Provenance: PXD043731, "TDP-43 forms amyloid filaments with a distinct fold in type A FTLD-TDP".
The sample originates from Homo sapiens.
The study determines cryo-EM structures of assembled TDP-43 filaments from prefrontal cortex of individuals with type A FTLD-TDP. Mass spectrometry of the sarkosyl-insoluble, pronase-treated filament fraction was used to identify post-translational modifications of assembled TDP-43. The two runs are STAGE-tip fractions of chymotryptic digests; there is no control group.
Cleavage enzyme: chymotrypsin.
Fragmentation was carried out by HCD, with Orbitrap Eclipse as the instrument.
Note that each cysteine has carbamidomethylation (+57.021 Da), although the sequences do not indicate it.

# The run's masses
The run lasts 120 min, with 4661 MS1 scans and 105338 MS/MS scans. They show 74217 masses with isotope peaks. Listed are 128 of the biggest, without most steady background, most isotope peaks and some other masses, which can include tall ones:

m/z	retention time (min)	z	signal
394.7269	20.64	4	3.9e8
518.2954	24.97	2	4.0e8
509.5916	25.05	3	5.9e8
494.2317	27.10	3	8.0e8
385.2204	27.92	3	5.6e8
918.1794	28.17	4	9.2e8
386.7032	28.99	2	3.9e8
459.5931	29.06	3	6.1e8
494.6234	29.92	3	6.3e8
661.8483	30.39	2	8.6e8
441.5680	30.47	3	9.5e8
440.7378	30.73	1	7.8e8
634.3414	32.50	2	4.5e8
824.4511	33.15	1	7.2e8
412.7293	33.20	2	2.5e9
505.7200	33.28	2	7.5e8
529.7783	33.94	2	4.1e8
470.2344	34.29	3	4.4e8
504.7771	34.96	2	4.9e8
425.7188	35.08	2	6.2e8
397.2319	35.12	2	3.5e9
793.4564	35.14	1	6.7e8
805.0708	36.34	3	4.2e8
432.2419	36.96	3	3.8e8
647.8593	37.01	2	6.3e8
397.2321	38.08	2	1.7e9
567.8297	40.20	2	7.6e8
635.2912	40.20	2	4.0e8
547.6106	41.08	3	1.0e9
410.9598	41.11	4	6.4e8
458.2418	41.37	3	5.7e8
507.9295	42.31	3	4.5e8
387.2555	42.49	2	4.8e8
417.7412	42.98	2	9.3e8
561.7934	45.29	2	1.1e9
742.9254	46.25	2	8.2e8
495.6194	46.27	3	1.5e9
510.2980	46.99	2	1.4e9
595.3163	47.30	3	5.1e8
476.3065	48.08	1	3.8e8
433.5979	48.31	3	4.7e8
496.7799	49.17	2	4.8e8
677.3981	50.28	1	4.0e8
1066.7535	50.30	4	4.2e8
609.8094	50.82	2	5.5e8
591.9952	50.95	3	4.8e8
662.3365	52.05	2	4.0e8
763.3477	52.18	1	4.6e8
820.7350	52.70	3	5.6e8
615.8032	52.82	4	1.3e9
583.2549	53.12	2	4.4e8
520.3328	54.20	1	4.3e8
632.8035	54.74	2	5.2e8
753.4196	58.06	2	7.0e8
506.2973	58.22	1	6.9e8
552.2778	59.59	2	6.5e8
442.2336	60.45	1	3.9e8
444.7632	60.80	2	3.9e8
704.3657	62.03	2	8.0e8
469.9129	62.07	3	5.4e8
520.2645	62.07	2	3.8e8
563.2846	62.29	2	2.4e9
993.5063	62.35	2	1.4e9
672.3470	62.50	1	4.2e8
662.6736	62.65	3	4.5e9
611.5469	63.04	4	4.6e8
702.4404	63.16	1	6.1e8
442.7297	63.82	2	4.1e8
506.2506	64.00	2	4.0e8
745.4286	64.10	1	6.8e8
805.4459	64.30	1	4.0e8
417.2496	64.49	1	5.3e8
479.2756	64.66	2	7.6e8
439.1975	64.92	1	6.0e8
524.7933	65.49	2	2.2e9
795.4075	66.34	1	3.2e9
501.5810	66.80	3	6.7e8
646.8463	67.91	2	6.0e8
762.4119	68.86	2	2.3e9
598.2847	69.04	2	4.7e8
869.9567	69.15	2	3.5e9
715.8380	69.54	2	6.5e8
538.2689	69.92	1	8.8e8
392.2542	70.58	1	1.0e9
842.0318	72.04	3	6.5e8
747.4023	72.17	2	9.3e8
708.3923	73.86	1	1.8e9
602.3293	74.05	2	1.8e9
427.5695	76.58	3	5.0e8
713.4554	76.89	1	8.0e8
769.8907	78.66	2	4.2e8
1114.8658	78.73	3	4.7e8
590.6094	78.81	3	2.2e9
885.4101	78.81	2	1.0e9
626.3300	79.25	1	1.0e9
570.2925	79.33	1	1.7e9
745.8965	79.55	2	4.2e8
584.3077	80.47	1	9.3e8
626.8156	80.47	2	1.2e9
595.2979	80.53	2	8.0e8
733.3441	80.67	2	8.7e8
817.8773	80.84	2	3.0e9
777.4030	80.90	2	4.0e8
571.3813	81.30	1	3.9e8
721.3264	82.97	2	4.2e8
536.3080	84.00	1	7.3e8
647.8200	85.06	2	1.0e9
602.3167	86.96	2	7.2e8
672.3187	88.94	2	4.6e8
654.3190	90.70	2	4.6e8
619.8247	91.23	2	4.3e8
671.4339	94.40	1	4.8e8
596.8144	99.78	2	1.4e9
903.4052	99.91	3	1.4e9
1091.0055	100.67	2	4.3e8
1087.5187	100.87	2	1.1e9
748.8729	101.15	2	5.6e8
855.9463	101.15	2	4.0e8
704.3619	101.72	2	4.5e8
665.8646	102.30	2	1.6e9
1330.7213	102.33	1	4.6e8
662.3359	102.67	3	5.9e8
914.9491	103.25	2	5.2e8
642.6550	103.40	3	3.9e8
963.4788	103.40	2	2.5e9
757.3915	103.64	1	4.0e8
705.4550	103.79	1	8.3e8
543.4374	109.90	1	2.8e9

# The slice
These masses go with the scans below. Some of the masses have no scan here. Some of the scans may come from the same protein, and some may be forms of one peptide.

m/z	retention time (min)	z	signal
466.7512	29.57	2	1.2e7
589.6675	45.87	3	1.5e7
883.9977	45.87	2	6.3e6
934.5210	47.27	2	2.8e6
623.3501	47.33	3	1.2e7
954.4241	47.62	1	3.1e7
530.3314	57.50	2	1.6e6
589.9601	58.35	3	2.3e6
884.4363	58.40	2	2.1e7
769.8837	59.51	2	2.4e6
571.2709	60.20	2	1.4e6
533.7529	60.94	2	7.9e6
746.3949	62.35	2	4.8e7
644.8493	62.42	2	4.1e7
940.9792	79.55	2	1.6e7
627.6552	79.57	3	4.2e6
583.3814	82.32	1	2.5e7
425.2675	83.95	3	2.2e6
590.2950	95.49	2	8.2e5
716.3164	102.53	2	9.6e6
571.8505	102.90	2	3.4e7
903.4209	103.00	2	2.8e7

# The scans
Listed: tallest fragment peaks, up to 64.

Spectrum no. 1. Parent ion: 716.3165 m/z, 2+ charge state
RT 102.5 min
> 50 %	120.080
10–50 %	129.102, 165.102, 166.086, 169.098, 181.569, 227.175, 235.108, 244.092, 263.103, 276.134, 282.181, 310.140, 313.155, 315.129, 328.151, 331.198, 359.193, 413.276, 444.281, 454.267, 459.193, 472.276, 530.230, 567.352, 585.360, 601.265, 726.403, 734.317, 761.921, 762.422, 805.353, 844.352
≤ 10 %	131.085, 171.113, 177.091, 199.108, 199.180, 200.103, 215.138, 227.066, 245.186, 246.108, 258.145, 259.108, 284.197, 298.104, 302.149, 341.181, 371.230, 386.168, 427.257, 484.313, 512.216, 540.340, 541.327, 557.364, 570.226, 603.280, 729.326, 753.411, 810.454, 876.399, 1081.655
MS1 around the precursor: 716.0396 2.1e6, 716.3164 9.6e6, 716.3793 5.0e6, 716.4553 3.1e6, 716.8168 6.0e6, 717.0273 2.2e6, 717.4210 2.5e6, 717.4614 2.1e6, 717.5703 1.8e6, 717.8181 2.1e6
Matched peaks: 166.086 = y_1 +F | 313.155 = y_2 +F | 276.134 = b_2 +FQ | 603.280 = b_5 +PTE | 734.317 = b_6 +M | 805.353 = b_7 +A | 876.399 = b_8 +A | 259.108 = b_2-NH3 | 310.140 = int. PTE-H2O | 315.129 = int. AQD | 328.151 = int. PTE | 386.168 = int. AAQD | 459.193 = int. PTEM | 530.230 = int. PTEMA | 601.265 = int. PTEMAA | 120.080 = Imm-F
Matches:
  FQPTEMAAQDFF: 99%

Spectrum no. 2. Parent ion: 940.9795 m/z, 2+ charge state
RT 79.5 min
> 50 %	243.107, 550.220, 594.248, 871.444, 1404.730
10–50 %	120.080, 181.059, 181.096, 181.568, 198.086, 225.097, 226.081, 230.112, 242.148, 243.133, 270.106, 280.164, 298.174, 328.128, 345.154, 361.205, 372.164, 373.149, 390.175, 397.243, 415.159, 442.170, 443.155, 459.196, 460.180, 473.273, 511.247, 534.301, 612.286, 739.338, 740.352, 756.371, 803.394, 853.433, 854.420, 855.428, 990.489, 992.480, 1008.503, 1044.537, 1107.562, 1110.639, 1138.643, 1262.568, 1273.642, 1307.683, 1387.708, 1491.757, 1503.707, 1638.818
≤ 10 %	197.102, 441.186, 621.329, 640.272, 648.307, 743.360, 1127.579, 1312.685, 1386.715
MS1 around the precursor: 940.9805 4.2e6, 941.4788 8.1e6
Matched peaks: 361.205 = y_3 +TQL | 871.444 = y_8 | 1008.503 = y_9 +H | 1307.683 = y_12 +TVV | 1404.730 = y_13 +P | 1491.757 = y_14 +S | 1638.818 = y_15 +F | 243.107 = b_2 +QN | 390.175 = b_3 +F | 1107.562 = b_10 | 242.148 = y_2-H2O | 243.133 = y_2-NH3 | 853.433 = y_8-H2O | 854.420 = y_8-NH3 | 990.489 = y_9-H2O | 1386.715 = y_13-H2O | 1387.708 = y_13-NH3 | 225.097 = b_2-H2O | 226.081 = b_2-NH3 | 372.164 = b_3-H2O | 373.149 = b_3-NH3 | 459.196 = b_4-H2O | 460.180 = b_4-NH3 | 756.371 = b_7-H2O | 855.428 = b_8-H2O | 992.480 = b_9-H2O | 1262.568 = b_12-NH3 | 1503.707 = b_14-NH3 | 230.112 = int. QT | 270.106 = int. PGD | 280.164 = int. PTV-H2O | 298.174 = int. PTV | 397.243 = int. PTVV | 511.247 = int. PGDLQ | 534.301 = int. PTVVH | 120.080 = Imm-F
Matches:
  QNFSPTVVHPGDLQTQL: 99%

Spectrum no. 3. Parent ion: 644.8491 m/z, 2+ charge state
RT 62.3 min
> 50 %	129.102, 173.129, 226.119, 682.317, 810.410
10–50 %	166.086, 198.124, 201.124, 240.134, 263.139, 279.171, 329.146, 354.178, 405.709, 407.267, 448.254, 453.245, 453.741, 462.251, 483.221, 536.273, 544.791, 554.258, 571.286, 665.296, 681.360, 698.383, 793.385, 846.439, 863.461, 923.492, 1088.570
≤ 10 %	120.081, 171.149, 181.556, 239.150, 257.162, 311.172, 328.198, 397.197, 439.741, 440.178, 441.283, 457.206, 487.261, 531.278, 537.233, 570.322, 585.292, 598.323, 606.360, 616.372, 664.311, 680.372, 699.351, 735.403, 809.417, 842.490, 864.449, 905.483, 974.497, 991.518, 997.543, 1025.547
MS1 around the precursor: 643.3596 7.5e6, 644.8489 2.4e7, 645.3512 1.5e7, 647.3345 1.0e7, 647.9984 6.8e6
Matched peaks: 166.086 = y_1 +F | 279.171 = y_2 +I | 407.267 = y_3 +K | 606.360 = y_5 +AQ | 735.403 = y_6 +E | 863.461 = y_7 +Q | 991.518 = y_8 +Q | 1088.570 = y_9 +P | 544.791 = y_9^2+ | 201.124 = b_2 +SL | 846.439 = y_7-NH3 | 974.497 = y_8-NH3 | 487.261 = y_8-H2O^2+ | 173.129 = a_2 | 328.198 = int. AQK | 329.146 = int. QEA | 354.178 = int. PQQ | 441.283 = int. AQKI | 457.206 = int. QQEA | 483.221 = int. PQQE | 554.258 = int. PQQEA | 682.317 = int. PQQEAQ | 120.081 = Imm-F
Matches:
  SLPQQEAQKIF: 99%

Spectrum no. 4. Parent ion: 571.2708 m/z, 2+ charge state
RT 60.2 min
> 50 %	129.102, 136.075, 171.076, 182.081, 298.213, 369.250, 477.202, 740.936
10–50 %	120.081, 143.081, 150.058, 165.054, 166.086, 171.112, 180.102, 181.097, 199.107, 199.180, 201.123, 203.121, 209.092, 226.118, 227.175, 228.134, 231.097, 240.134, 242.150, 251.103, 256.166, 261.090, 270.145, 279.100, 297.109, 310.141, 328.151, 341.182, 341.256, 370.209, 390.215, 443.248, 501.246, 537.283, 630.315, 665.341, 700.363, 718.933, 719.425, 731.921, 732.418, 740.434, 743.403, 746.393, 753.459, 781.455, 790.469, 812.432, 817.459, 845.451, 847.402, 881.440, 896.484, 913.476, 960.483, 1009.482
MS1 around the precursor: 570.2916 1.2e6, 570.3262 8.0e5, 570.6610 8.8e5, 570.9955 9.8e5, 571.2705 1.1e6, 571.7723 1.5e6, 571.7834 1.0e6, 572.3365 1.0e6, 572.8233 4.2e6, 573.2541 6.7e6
Matched peaks: 150.058 = y_1 +M | 279.100 = y_2 +E | 477.202 = y_4 +PT | 390.215 = b_3 +NKF | 537.283 = b_4 +F | 665.341 = b_5 +Q | 261.090 = y_2-H2O | 1009.482 = y_8-H2O | 226.118 = b_2-NH3 | 120.081 = Imm-F
Matches:
  NKFFQPTEM: 99%

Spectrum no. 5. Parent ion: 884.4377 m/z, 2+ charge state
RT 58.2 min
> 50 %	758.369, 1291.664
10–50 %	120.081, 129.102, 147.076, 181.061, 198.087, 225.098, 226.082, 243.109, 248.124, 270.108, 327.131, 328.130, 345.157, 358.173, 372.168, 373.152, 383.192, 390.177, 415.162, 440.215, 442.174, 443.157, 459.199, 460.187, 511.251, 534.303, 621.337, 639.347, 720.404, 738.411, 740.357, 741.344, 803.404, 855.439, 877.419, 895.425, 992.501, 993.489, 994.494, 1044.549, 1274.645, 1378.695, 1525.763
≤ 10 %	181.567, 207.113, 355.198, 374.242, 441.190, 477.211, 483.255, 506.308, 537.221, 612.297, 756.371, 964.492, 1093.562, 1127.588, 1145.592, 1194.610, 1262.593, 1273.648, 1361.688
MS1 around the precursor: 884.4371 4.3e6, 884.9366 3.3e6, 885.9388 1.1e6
Relative to scan 2, the neutral mass is about 113.08 Da lighter. Shared peaks include scan 2's b_2 and b_3. Shifted by that mass: scan 2's y_3 to 248.124 (y_2 here), y_8 to 758.369 (y_7 here), y_9 to 895.425 (y_8 here), y_12 to 1194.610 (y_11 here), y_13 to 1291.664 (y_12 here).
Matched peaks: 147.076 = y_1 +Q | 248.124 = y_2 +T | 758.369 = y_7 | 895.425 = y_8 +H | 994.494 = y_9 +V | 1093.562 = y_10 +V | 1194.610 = y_11 +T | 1291.664 = y_12 +P | 1378.695 = y_13 +S | 1525.763 = y_14 +F | 243.109 = b_2 +QN | 390.177 = b_3 +F | 477.211 = b_4 +S | 358.173 = y_3-H2O | 740.357 = y_7-H2O | 741.344 = y_7-NH3 | 877.419 = y_8-H2O | 1273.648 = y_12-H2O | 1274.645 = y_12-NH3 | 225.098 = b_2-H2O | 226.082 = b_2-NH3 | 372.168 = b_3-H2O | 373.152 = b_3-NH3 | 459.199 = b_4-H2O | 460.187 = b_4-NH3 | 756.371 = b_7-H2O | 855.439 = b_8-H2O | 992.501 = b_9-H2O | 270.108 = int. PGD | 383.192 = int. PGDL | 511.251 = int. PGDLQ | 534.303 = int. PTVVH | 612.297 = int. PGDLQT | 120.081 = Imm-F
Matches:
  QNFSPTVVHPGDLQTQ: 99%

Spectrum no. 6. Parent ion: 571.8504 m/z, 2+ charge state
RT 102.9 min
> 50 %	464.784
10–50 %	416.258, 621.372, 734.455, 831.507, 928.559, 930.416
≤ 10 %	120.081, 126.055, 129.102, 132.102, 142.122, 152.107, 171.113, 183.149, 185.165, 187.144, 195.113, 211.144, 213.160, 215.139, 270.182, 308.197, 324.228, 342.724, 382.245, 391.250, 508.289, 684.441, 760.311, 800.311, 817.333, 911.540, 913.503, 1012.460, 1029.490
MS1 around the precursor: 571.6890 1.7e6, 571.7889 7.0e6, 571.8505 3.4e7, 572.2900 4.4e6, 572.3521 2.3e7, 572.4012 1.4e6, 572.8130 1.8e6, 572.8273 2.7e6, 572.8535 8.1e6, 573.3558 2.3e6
Matched peaks: 508.289 = y_4 | 621.372 = y_5 +L | 734.455 = y_6 +L | 831.507 = y_7 +P | 416.258 = y_7^2+ | 928.559 = y_8 +P | 464.784 = y_8^2+ | 215.139 = b_2 +LT | 911.540 = y_8-NH3 | 187.144 = a_2 | 183.149 = int. PL-CO | 195.113 = int. PP | 211.144 = int. PL | 308.197 = int. PPL | 324.228 = int. PLL | 120.081 = Imm-F
Matches:
  LTPPLLSVRF: 99%

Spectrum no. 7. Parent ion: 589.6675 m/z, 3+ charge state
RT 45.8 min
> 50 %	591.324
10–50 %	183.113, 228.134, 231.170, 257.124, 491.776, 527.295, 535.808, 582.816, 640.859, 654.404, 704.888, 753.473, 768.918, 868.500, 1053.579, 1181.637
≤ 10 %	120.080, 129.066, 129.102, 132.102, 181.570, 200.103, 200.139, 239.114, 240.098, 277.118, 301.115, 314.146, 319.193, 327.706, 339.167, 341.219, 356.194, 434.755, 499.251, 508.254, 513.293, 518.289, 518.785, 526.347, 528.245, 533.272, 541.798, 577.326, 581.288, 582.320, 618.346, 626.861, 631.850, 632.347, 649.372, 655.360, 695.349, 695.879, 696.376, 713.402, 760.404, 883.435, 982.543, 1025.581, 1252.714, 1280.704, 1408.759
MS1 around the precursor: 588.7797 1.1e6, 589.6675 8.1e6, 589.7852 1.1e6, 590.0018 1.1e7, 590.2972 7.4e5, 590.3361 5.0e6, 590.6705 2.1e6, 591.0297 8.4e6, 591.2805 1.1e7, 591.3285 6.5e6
Matched peaks: 132.102 = y_1 +L | 231.170 = y_2 +V | 526.347 = b_5 | 654.404 = b_6 +Q | 327.706 = b_6^2+ | 753.473 = b_7 +V | 868.500 = b_8 +D | 434.755 = b_8^2+ | 982.543 = b_10 +GG | 491.776 = b_10^2+ | 1053.579 = b_11 +A | 527.295 = b_11^2+ | 1181.637 = b_12 +Q | 591.324 = b_12^2+ | 1280.704 = b_13 +V | 640.859 = b_13^2+ | 1408.759 = b_14 +Q | 704.888 = b_14^2+ | 768.918 = b_15^2+ +Q | 341.219 = y_3-H2O | 319.193 = b_6-NH3^2+ | 518.289 = b_11-H2O^2+ | 518.785 = b_11-NH3^2+ | 582.320 = b_12-H2O^2+ | 582.816 = b_12-NH3^2+ | 631.850 = b_13-H2O^2+ | 632.347 = b_13-NH3^2+ | 695.879 = b_14-H2O^2+ | 696.376 = b_14-NH3^2+ | 760.404 = b_15-NH3^2+ | 1025.581 = a_11 | 1252.714 = a_13 | 129.066 = int. GA | 200.103 = int. AQ | 200.139 = int. QV-CO | 228.134 = int. QV | 257.124 = int. QQ | 301.115 = int. DGGA | 314.146 = int. GGAQ | 356.194 = int. QVQ
Matches:
  KRVAAQVDGGAQVQQVL: 99%

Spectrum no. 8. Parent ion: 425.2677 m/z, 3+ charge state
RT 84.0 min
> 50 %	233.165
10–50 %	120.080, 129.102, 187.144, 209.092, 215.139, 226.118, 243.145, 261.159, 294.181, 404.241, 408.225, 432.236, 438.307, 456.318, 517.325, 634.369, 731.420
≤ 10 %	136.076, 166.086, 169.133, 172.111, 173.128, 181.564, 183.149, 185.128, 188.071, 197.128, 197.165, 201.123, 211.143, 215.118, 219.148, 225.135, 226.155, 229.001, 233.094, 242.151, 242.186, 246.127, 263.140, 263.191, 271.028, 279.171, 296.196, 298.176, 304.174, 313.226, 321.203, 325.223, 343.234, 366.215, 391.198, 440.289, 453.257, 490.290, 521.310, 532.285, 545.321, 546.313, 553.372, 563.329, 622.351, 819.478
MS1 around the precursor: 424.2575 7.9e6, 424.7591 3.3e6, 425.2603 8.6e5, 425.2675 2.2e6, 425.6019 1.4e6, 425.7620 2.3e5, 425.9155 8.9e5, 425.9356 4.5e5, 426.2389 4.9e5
Matched peaks: 166.086 = y_1 +F | 294.181 = y_2 +K | 408.225 = y_3 +N | 521.310 = y_4 +I | 261.159 = y_4^2+ | 622.351 = y_5 +T | 215.139 = b_2 +TL | 343.234 = b_3 +K | 456.318 = b_4 +L | 553.372 = b_5 +P | 391.198 = y_3-NH3 | 197.128 = b_2-H2O | 325.223 = b_3-H2O | 438.307 = b_4-H2O | 187.144 = a_2 | 298.176 = int. PVT | 120.080 = Imm-F
Matches:
  TLKLPVTINKF: 99%

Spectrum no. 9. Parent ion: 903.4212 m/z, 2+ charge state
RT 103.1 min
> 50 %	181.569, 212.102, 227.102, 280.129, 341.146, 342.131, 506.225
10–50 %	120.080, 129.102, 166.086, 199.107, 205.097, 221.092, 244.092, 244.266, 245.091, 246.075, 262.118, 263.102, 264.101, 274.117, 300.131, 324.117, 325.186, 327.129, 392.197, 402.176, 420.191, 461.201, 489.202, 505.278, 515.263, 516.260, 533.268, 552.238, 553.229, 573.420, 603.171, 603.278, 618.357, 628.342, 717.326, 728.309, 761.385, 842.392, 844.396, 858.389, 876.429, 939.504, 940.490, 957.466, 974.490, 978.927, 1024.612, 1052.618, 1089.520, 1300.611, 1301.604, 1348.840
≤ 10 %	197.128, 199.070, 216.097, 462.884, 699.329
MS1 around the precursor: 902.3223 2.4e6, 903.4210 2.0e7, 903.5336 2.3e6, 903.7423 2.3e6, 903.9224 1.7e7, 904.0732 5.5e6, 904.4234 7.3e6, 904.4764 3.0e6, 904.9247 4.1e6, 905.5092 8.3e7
Matched peaks: 166.086 = y_1 +F | 280.129 = y_2 +N | 506.225 = y_4 +PE | 717.326 = y_6 +PN | 205.097 = b_2 +GF | 262.118 = b_3 +G | 420.191 = b_5 +SA | 533.268 = b_6 +L | 761.385 = b_8 +LD | 974.490 = b_10 +NV | 1089.520 = b_11 +D | 1300.611 = b_13 +PN | 263.102 = y_2-NH3 | 489.202 = y_4-NH3 | 402.176 = b_5-H2O | 515.263 = b_6-H2O | 628.342 = b_7-H2O | 858.389 = b_9-NH3 | 957.466 = b_10-NH3 | 505.278 = a_6 | 216.097 = int. GSA | 327.129 = int. DPN | 341.146 = int. NPE | 552.238 = int. PNPEN | 120.080 = Imm-F | 1301.604 = b_13 13C
Matches:
  GFGSALLDNVDPNPENF: 99%

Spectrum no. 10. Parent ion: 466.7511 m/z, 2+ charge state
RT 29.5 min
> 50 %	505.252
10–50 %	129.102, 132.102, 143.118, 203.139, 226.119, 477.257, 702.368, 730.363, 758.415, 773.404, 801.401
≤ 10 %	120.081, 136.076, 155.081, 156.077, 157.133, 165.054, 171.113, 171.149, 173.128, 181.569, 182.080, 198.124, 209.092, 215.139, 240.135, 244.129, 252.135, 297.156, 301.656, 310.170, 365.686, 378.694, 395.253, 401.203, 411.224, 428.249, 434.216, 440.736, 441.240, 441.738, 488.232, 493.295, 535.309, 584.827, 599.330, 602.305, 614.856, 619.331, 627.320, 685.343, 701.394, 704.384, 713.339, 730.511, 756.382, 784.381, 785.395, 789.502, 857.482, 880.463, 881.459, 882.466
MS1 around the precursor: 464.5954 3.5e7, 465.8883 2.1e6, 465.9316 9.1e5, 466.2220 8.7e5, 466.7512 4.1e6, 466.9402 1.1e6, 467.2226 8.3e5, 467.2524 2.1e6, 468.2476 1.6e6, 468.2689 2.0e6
Matched peaks: 132.102 = y_1 +L | 203.139 = y_2 +A | 428.249 = y_4 +PQ | 434.216 = b_4 | 505.252 = b_5 +A | 602.305 = b_6 +P | 301.656 = b_6^2+ | 730.363 = b_7 +Q | 365.686 = b_7^2+ | 801.401 = b_8 +A | 401.203 = b_8^2+ | 411.224 = y_4-NH3 | 713.339 = b_7-NH3 | 784.381 = b_8-NH3 | 477.257 = a_5 | 702.368 = a_7 | 773.404 = a_8 | 198.124 = int. PQ-CO | 226.119 = int. PQ | 297.156 = int. APQ | 136.076 = Imm-Y
Matches:
  RYGGAPQAL: 99%

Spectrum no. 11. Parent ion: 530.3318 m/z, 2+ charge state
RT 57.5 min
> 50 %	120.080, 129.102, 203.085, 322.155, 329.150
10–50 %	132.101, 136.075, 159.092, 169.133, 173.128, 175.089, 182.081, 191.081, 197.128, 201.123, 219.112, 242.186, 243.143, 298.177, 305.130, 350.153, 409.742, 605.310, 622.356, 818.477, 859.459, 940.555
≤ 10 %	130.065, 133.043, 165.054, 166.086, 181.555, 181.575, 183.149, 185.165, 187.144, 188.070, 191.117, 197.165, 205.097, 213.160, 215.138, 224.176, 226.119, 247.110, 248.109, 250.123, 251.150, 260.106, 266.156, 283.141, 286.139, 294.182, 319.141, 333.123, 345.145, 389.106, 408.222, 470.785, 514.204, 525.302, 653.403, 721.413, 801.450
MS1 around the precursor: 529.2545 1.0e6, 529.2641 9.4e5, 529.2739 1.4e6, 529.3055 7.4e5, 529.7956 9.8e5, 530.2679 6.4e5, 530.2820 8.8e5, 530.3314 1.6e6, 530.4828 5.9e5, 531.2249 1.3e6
Compared with scan 8, the neutral mass is about 214.13 Da lighter. Recurring here: that scan's y_1, y_2, y_3 and y_5. Shifted by that mass: scan 8's b_4 to 242.186 (b_2 here).
Matched peaks: 166.086 = y_1 +F | 294.182 = y_2 +K | 408.222 = y_3 +N | 622.356 = y_5 +TI | 818.477 = y_7 +PV | 409.742 = y_7^2+ | 242.186 = b_2 +KL | 801.450 = y_7-NH3 | 224.176 = b_2-H2O | 120.080 = Imm-F
Matches:
  KLPVTINKF: 99%

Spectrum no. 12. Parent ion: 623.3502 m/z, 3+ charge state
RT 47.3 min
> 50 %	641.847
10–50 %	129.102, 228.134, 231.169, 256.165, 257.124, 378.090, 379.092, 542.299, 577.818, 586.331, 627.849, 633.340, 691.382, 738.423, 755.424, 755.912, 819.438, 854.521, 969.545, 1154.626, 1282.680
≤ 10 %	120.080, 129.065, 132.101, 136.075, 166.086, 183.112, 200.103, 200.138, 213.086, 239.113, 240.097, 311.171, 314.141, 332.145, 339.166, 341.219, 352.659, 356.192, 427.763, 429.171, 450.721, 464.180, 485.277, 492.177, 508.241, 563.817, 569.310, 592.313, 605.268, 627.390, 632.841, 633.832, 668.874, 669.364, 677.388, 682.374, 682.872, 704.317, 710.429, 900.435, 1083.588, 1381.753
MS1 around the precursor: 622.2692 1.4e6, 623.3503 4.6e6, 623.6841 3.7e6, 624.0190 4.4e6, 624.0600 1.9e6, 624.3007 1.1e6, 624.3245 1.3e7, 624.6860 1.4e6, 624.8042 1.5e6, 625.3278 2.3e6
Against scan 7, the neutral mass is about 101.05 Da heavier. Recurring here: that scan's y_1 and y_2. Moved by the same mass, divided by the ion's charge: that scan's b_5 to 627.390 (b_6 here), b_7 to 854.521 (b_8 here), b_8 to 969.545 (b_9 here), b_8^2+ to 485.277 (b_9^2+ here), b_10 to 1083.588 (b_11 here).
Matched peaks: 132.101 = y_1 +L | 231.169 = y_2 +V | 627.390 = b_6 | 854.521 = b_8 +QV | 427.763 = b_8^2+ | 969.545 = b_9 +D | 485.277 = b_9^2+ | 1083.588 = b_11 +GG | 542.299 = b_11^2+ | 1154.626 = b_12 +A | 577.818 = b_12^2+ | 1282.680 = b_13 +Q | 641.847 = b_13^2+ | 1381.753 = b_14 +V | 691.382 = b_14^2+ | 819.438 = b_16^2+ +QQ | 341.219 = y_3-H2O | 738.423 = b_7-NH3 | 632.841 = b_13-H2O^2+ | 682.374 = b_14-H2O^2+ | 682.872 = b_14-NH3^2+ | 129.065 = int. GA | 200.103 = int. AQ | 200.138 = int. QV-CO | 228.134 = int. QV | 257.124 = int. QQ | 356.192 = int. QVQ | 633.340 = b_13-H2O^2+ 13C
Matches:
  TKRVAAQVDGGAQVQQVL: 99%

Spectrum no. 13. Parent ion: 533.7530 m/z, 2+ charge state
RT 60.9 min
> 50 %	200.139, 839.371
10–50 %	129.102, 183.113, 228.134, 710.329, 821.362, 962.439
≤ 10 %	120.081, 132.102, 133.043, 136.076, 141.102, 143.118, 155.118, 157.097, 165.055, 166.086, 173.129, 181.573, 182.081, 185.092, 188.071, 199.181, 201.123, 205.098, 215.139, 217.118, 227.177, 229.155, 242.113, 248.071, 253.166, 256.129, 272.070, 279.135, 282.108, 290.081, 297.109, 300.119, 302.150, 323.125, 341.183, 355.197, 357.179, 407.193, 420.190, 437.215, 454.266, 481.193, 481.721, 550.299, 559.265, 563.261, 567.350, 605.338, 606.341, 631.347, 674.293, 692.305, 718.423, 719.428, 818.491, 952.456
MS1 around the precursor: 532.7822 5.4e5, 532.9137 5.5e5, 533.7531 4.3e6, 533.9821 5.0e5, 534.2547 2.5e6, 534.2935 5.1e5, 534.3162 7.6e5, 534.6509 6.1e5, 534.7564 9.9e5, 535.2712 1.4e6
Matched peaks: 166.086 = y_1 +F | 437.215 = y_3 +RD | 550.299 = y_4 +L | 710.329 = y_5 +C | 839.371 = y_6 +E | 420.190 = y_6^2+ | 952.456 = y_7 +I | 228.134 = b_2 +NI | 357.179 = b_3 +E | 821.362 = y_6-H2O | 200.139 = a_2 | 272.070 = int. EC-H2O | 290.081 = int. EC | 559.265 = int. ECLR | 120.081 = Imm-F | 133.043 = Imm-C(cam)
Matches:
  NIECLRDF: 99%

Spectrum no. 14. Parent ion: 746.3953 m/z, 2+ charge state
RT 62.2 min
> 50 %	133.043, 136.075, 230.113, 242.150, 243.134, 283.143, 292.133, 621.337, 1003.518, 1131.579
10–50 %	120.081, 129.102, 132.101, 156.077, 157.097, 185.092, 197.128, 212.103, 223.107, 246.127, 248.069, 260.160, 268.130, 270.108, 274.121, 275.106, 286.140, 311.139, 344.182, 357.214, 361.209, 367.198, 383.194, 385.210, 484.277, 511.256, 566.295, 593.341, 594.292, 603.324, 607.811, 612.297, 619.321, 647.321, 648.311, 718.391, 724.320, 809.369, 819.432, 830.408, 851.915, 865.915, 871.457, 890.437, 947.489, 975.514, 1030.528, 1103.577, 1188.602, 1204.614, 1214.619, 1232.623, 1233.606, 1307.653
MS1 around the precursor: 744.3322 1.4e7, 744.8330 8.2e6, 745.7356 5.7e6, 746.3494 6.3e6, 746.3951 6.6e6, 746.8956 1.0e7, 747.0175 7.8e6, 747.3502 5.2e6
Compared with scan 2, this peptide measures about 389.17 Da lighter. Shared peaks include that scan's y_3 and y_8. Moved by the same mass: that scan's b_10 to 718.391 (b_7 here).
Matched peaks: 132.101 = y_1 +L | 260.160 = y_2 +Q | 361.209 = y_3 +T | 871.457 = y_8 | 185.092 = b_2 +SP | 286.140 = b_3 +T | 385.210 = b_4 +V | 484.277 = b_5 +V | 621.337 = b_6 +H | 718.391 = b_7 +P | 890.437 = b_9 +GD | 1003.518 = b_10 +L | 1131.579 = b_11 +Q | 566.295 = b_11^2+ | 1232.623 = b_12 +T | 242.150 = y_2-H2O | 243.134 = y_2-NH3 | 344.182 = y_3-NH3 | 268.130 = b_3-H2O | 367.198 = b_4-H2O | 603.324 = b_6-H2O | 1214.619 = b_12-H2O | 607.811 = b_12-H2O^2+ | 157.097 = a_2 | 357.214 = a_4 | 593.341 = a_6 | 1103.577 = a_11 | 212.103 = int. QT-H2O | 230.113 = int. QT | 270.108 = int. PGD | 383.194 = int. PGDL | 612.297 = int. PGDLQT
Matches:
  SPTVVHPGDLQTQL: 99%

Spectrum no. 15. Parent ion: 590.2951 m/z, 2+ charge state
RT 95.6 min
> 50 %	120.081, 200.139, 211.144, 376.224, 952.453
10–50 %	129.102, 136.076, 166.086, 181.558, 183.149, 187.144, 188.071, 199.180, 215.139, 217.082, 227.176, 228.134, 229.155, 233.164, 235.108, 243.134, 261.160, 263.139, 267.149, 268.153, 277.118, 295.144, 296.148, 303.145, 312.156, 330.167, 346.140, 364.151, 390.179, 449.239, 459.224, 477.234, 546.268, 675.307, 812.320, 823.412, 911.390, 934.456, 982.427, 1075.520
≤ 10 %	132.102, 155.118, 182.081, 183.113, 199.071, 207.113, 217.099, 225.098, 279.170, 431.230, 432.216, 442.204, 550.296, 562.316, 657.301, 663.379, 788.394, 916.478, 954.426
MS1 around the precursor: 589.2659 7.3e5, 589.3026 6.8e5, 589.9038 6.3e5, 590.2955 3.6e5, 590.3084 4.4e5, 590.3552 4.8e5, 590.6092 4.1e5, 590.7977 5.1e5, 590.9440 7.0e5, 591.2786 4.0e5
Compared with scan 13, this peptide measures about 113.08 Da heavier. Shared peaks include scan 13's b_2. Shifted by that mass: that scan's y_1 to 279.170 (y_2 here), y_3 to 550.296 (y_4 here), y_4 to 663.379 (y_5 here), y_5 to 823.412 (y_6 here), y_6 to 952.453 (y_7 here).
Matched peaks: 132.102 = y_1 +L | 279.170 = y_2 +F | 550.296 = y_4 +RD | 663.379 = y_5 +L | 823.412 = y_6 +C | 952.453 = y_7 +E | 228.134 = b_2 +NI | 261.160 = y_2-H2O | 442.204 = b_7-H2O^2+ | 200.139 = a_2 | 120.081 = Imm-F
Matches:
  NIECLRDFL: 99%
Looks chimeric with: YFDRDDVALEGVSHF [z=3] - 166.086 = y_1 | 303.145 = y_2 | 390.179 = y_3 | 546.268 = y_5 | 675.307 = y_6 | 788.394 = y_7 | 812.320 = b_6 | 911.390 = b_7 | 982.427 = b_8

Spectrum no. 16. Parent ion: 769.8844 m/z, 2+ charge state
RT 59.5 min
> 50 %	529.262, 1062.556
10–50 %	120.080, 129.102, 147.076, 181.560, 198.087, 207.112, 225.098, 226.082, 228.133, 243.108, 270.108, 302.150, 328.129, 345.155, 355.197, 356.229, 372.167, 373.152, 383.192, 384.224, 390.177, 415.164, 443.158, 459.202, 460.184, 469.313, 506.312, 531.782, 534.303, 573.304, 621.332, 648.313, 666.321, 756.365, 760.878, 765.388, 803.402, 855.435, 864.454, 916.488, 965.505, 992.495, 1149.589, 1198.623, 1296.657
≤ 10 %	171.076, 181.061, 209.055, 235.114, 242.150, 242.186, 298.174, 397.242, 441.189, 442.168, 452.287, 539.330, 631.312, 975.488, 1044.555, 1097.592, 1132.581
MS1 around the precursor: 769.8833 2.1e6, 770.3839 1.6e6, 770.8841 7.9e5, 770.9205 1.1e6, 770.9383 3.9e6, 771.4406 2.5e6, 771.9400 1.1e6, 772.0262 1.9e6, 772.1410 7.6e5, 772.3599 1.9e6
Against scan 5, the neutral mass is about 229.11 Da lighter. Recurring here: that scan's b_2, b_3 and y_1. Moved by the same mass: scan 5's y_7 to 529.262 (y_5 here), y_8 to 666.321 (y_6 here), y_9 to 765.388 (y_7 here), y_10 to 864.454 (y_8 here), y_11 to 965.505 (y_9 here).
Matched peaks: 147.076 = y_1 +Q | 529.262 = y_5 | 666.321 = y_6 +H | 765.388 = y_7 +V | 864.454 = y_8 +V | 965.505 = y_9 +T | 1062.556 = y_10 +P | 531.782 = y_10^2+ | 1149.589 = y_11 +S | 1296.657 = y_12 +F | 243.108 = b_2 +QN | 390.177 = b_3 +F | 242.150 = y_2-H2O | 648.313 = y_6-H2O | 1044.555 = y_10-H2O | 225.098 = b_2-H2O | 226.082 = b_2-NH3 | 372.167 = b_3-H2O | 373.152 = b_3-NH3 | 459.202 = b_4-H2O | 460.184 = b_4-NH3 | 756.365 = b_7-H2O | 855.435 = b_8-H2O | 992.495 = b_9-H2O | 760.878 = parent-H2O^2+ | 270.108 = int. PGD | 298.174 = int. PTV | 383.192 = int. PGDL | 397.242 = int. PTVV | 534.303 = int. PTVVH | 120.080 = Imm-F
Matches:
  QNFSPTVVHPGDLQ: 99%

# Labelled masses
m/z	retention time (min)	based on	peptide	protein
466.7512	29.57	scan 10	RYGGAPQAL	AP2A1
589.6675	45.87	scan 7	KRVAAQVDGGAQVQQVL	AP2A1
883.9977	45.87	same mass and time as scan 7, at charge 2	KRVAAQVDGGAQVQQVL	AP2A1
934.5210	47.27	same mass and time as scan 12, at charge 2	TKRVAAQVDGGAQVQQVL	AP2A1
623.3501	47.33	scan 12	TKRVAAQVDGGAQVQQVL	AP2A1
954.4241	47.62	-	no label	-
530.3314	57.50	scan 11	KLPVTINKF	AP2A1
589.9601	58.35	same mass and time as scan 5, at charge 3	QNFSPTVVHPGDLQTQ	AP2A1
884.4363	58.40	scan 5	QNFSPTVVHPGDLQTQ	AP2A1
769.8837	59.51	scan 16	QNFSPTVVHPGDLQ	AP2A1
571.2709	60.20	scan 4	NKFFQPTEM	AP2A1 (or a close relative)
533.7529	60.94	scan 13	NIECLRDF	AP2A1
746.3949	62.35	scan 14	SPTVVHPGDLQTQL	AP2A1
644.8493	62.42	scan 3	SLPQQEAQKIF	AP2A1
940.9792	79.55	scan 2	QNFSPTVVHPGDLQTQL	AP2A1
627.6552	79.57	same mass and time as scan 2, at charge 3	QNFSPTVVHPGDLQTQL	AP2A1
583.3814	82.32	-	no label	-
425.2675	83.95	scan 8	TLKLPVTINKF	AP2A1
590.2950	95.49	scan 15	NIECLRDFL	AP2A1
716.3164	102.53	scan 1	FQPTEMAAQDFF	AP2A1
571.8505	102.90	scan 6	LTPPLLSVRF	AP2A1
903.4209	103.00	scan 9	GFGSALLDNVDPNPENF	AP2A1

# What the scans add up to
- Scans 1, 2, 3, 4, 5, 6, 7, 8, 9, 10, 11, 12, 13, 14, 15 and 16: 16 peptides of AP-2 complex subunit alpha-1 (AP2A1, O95782). These scans cover residues 789-805, 809-876, 883-893 and 910-926 of its 977 residues. 1 of the peptides could also come from a close relative.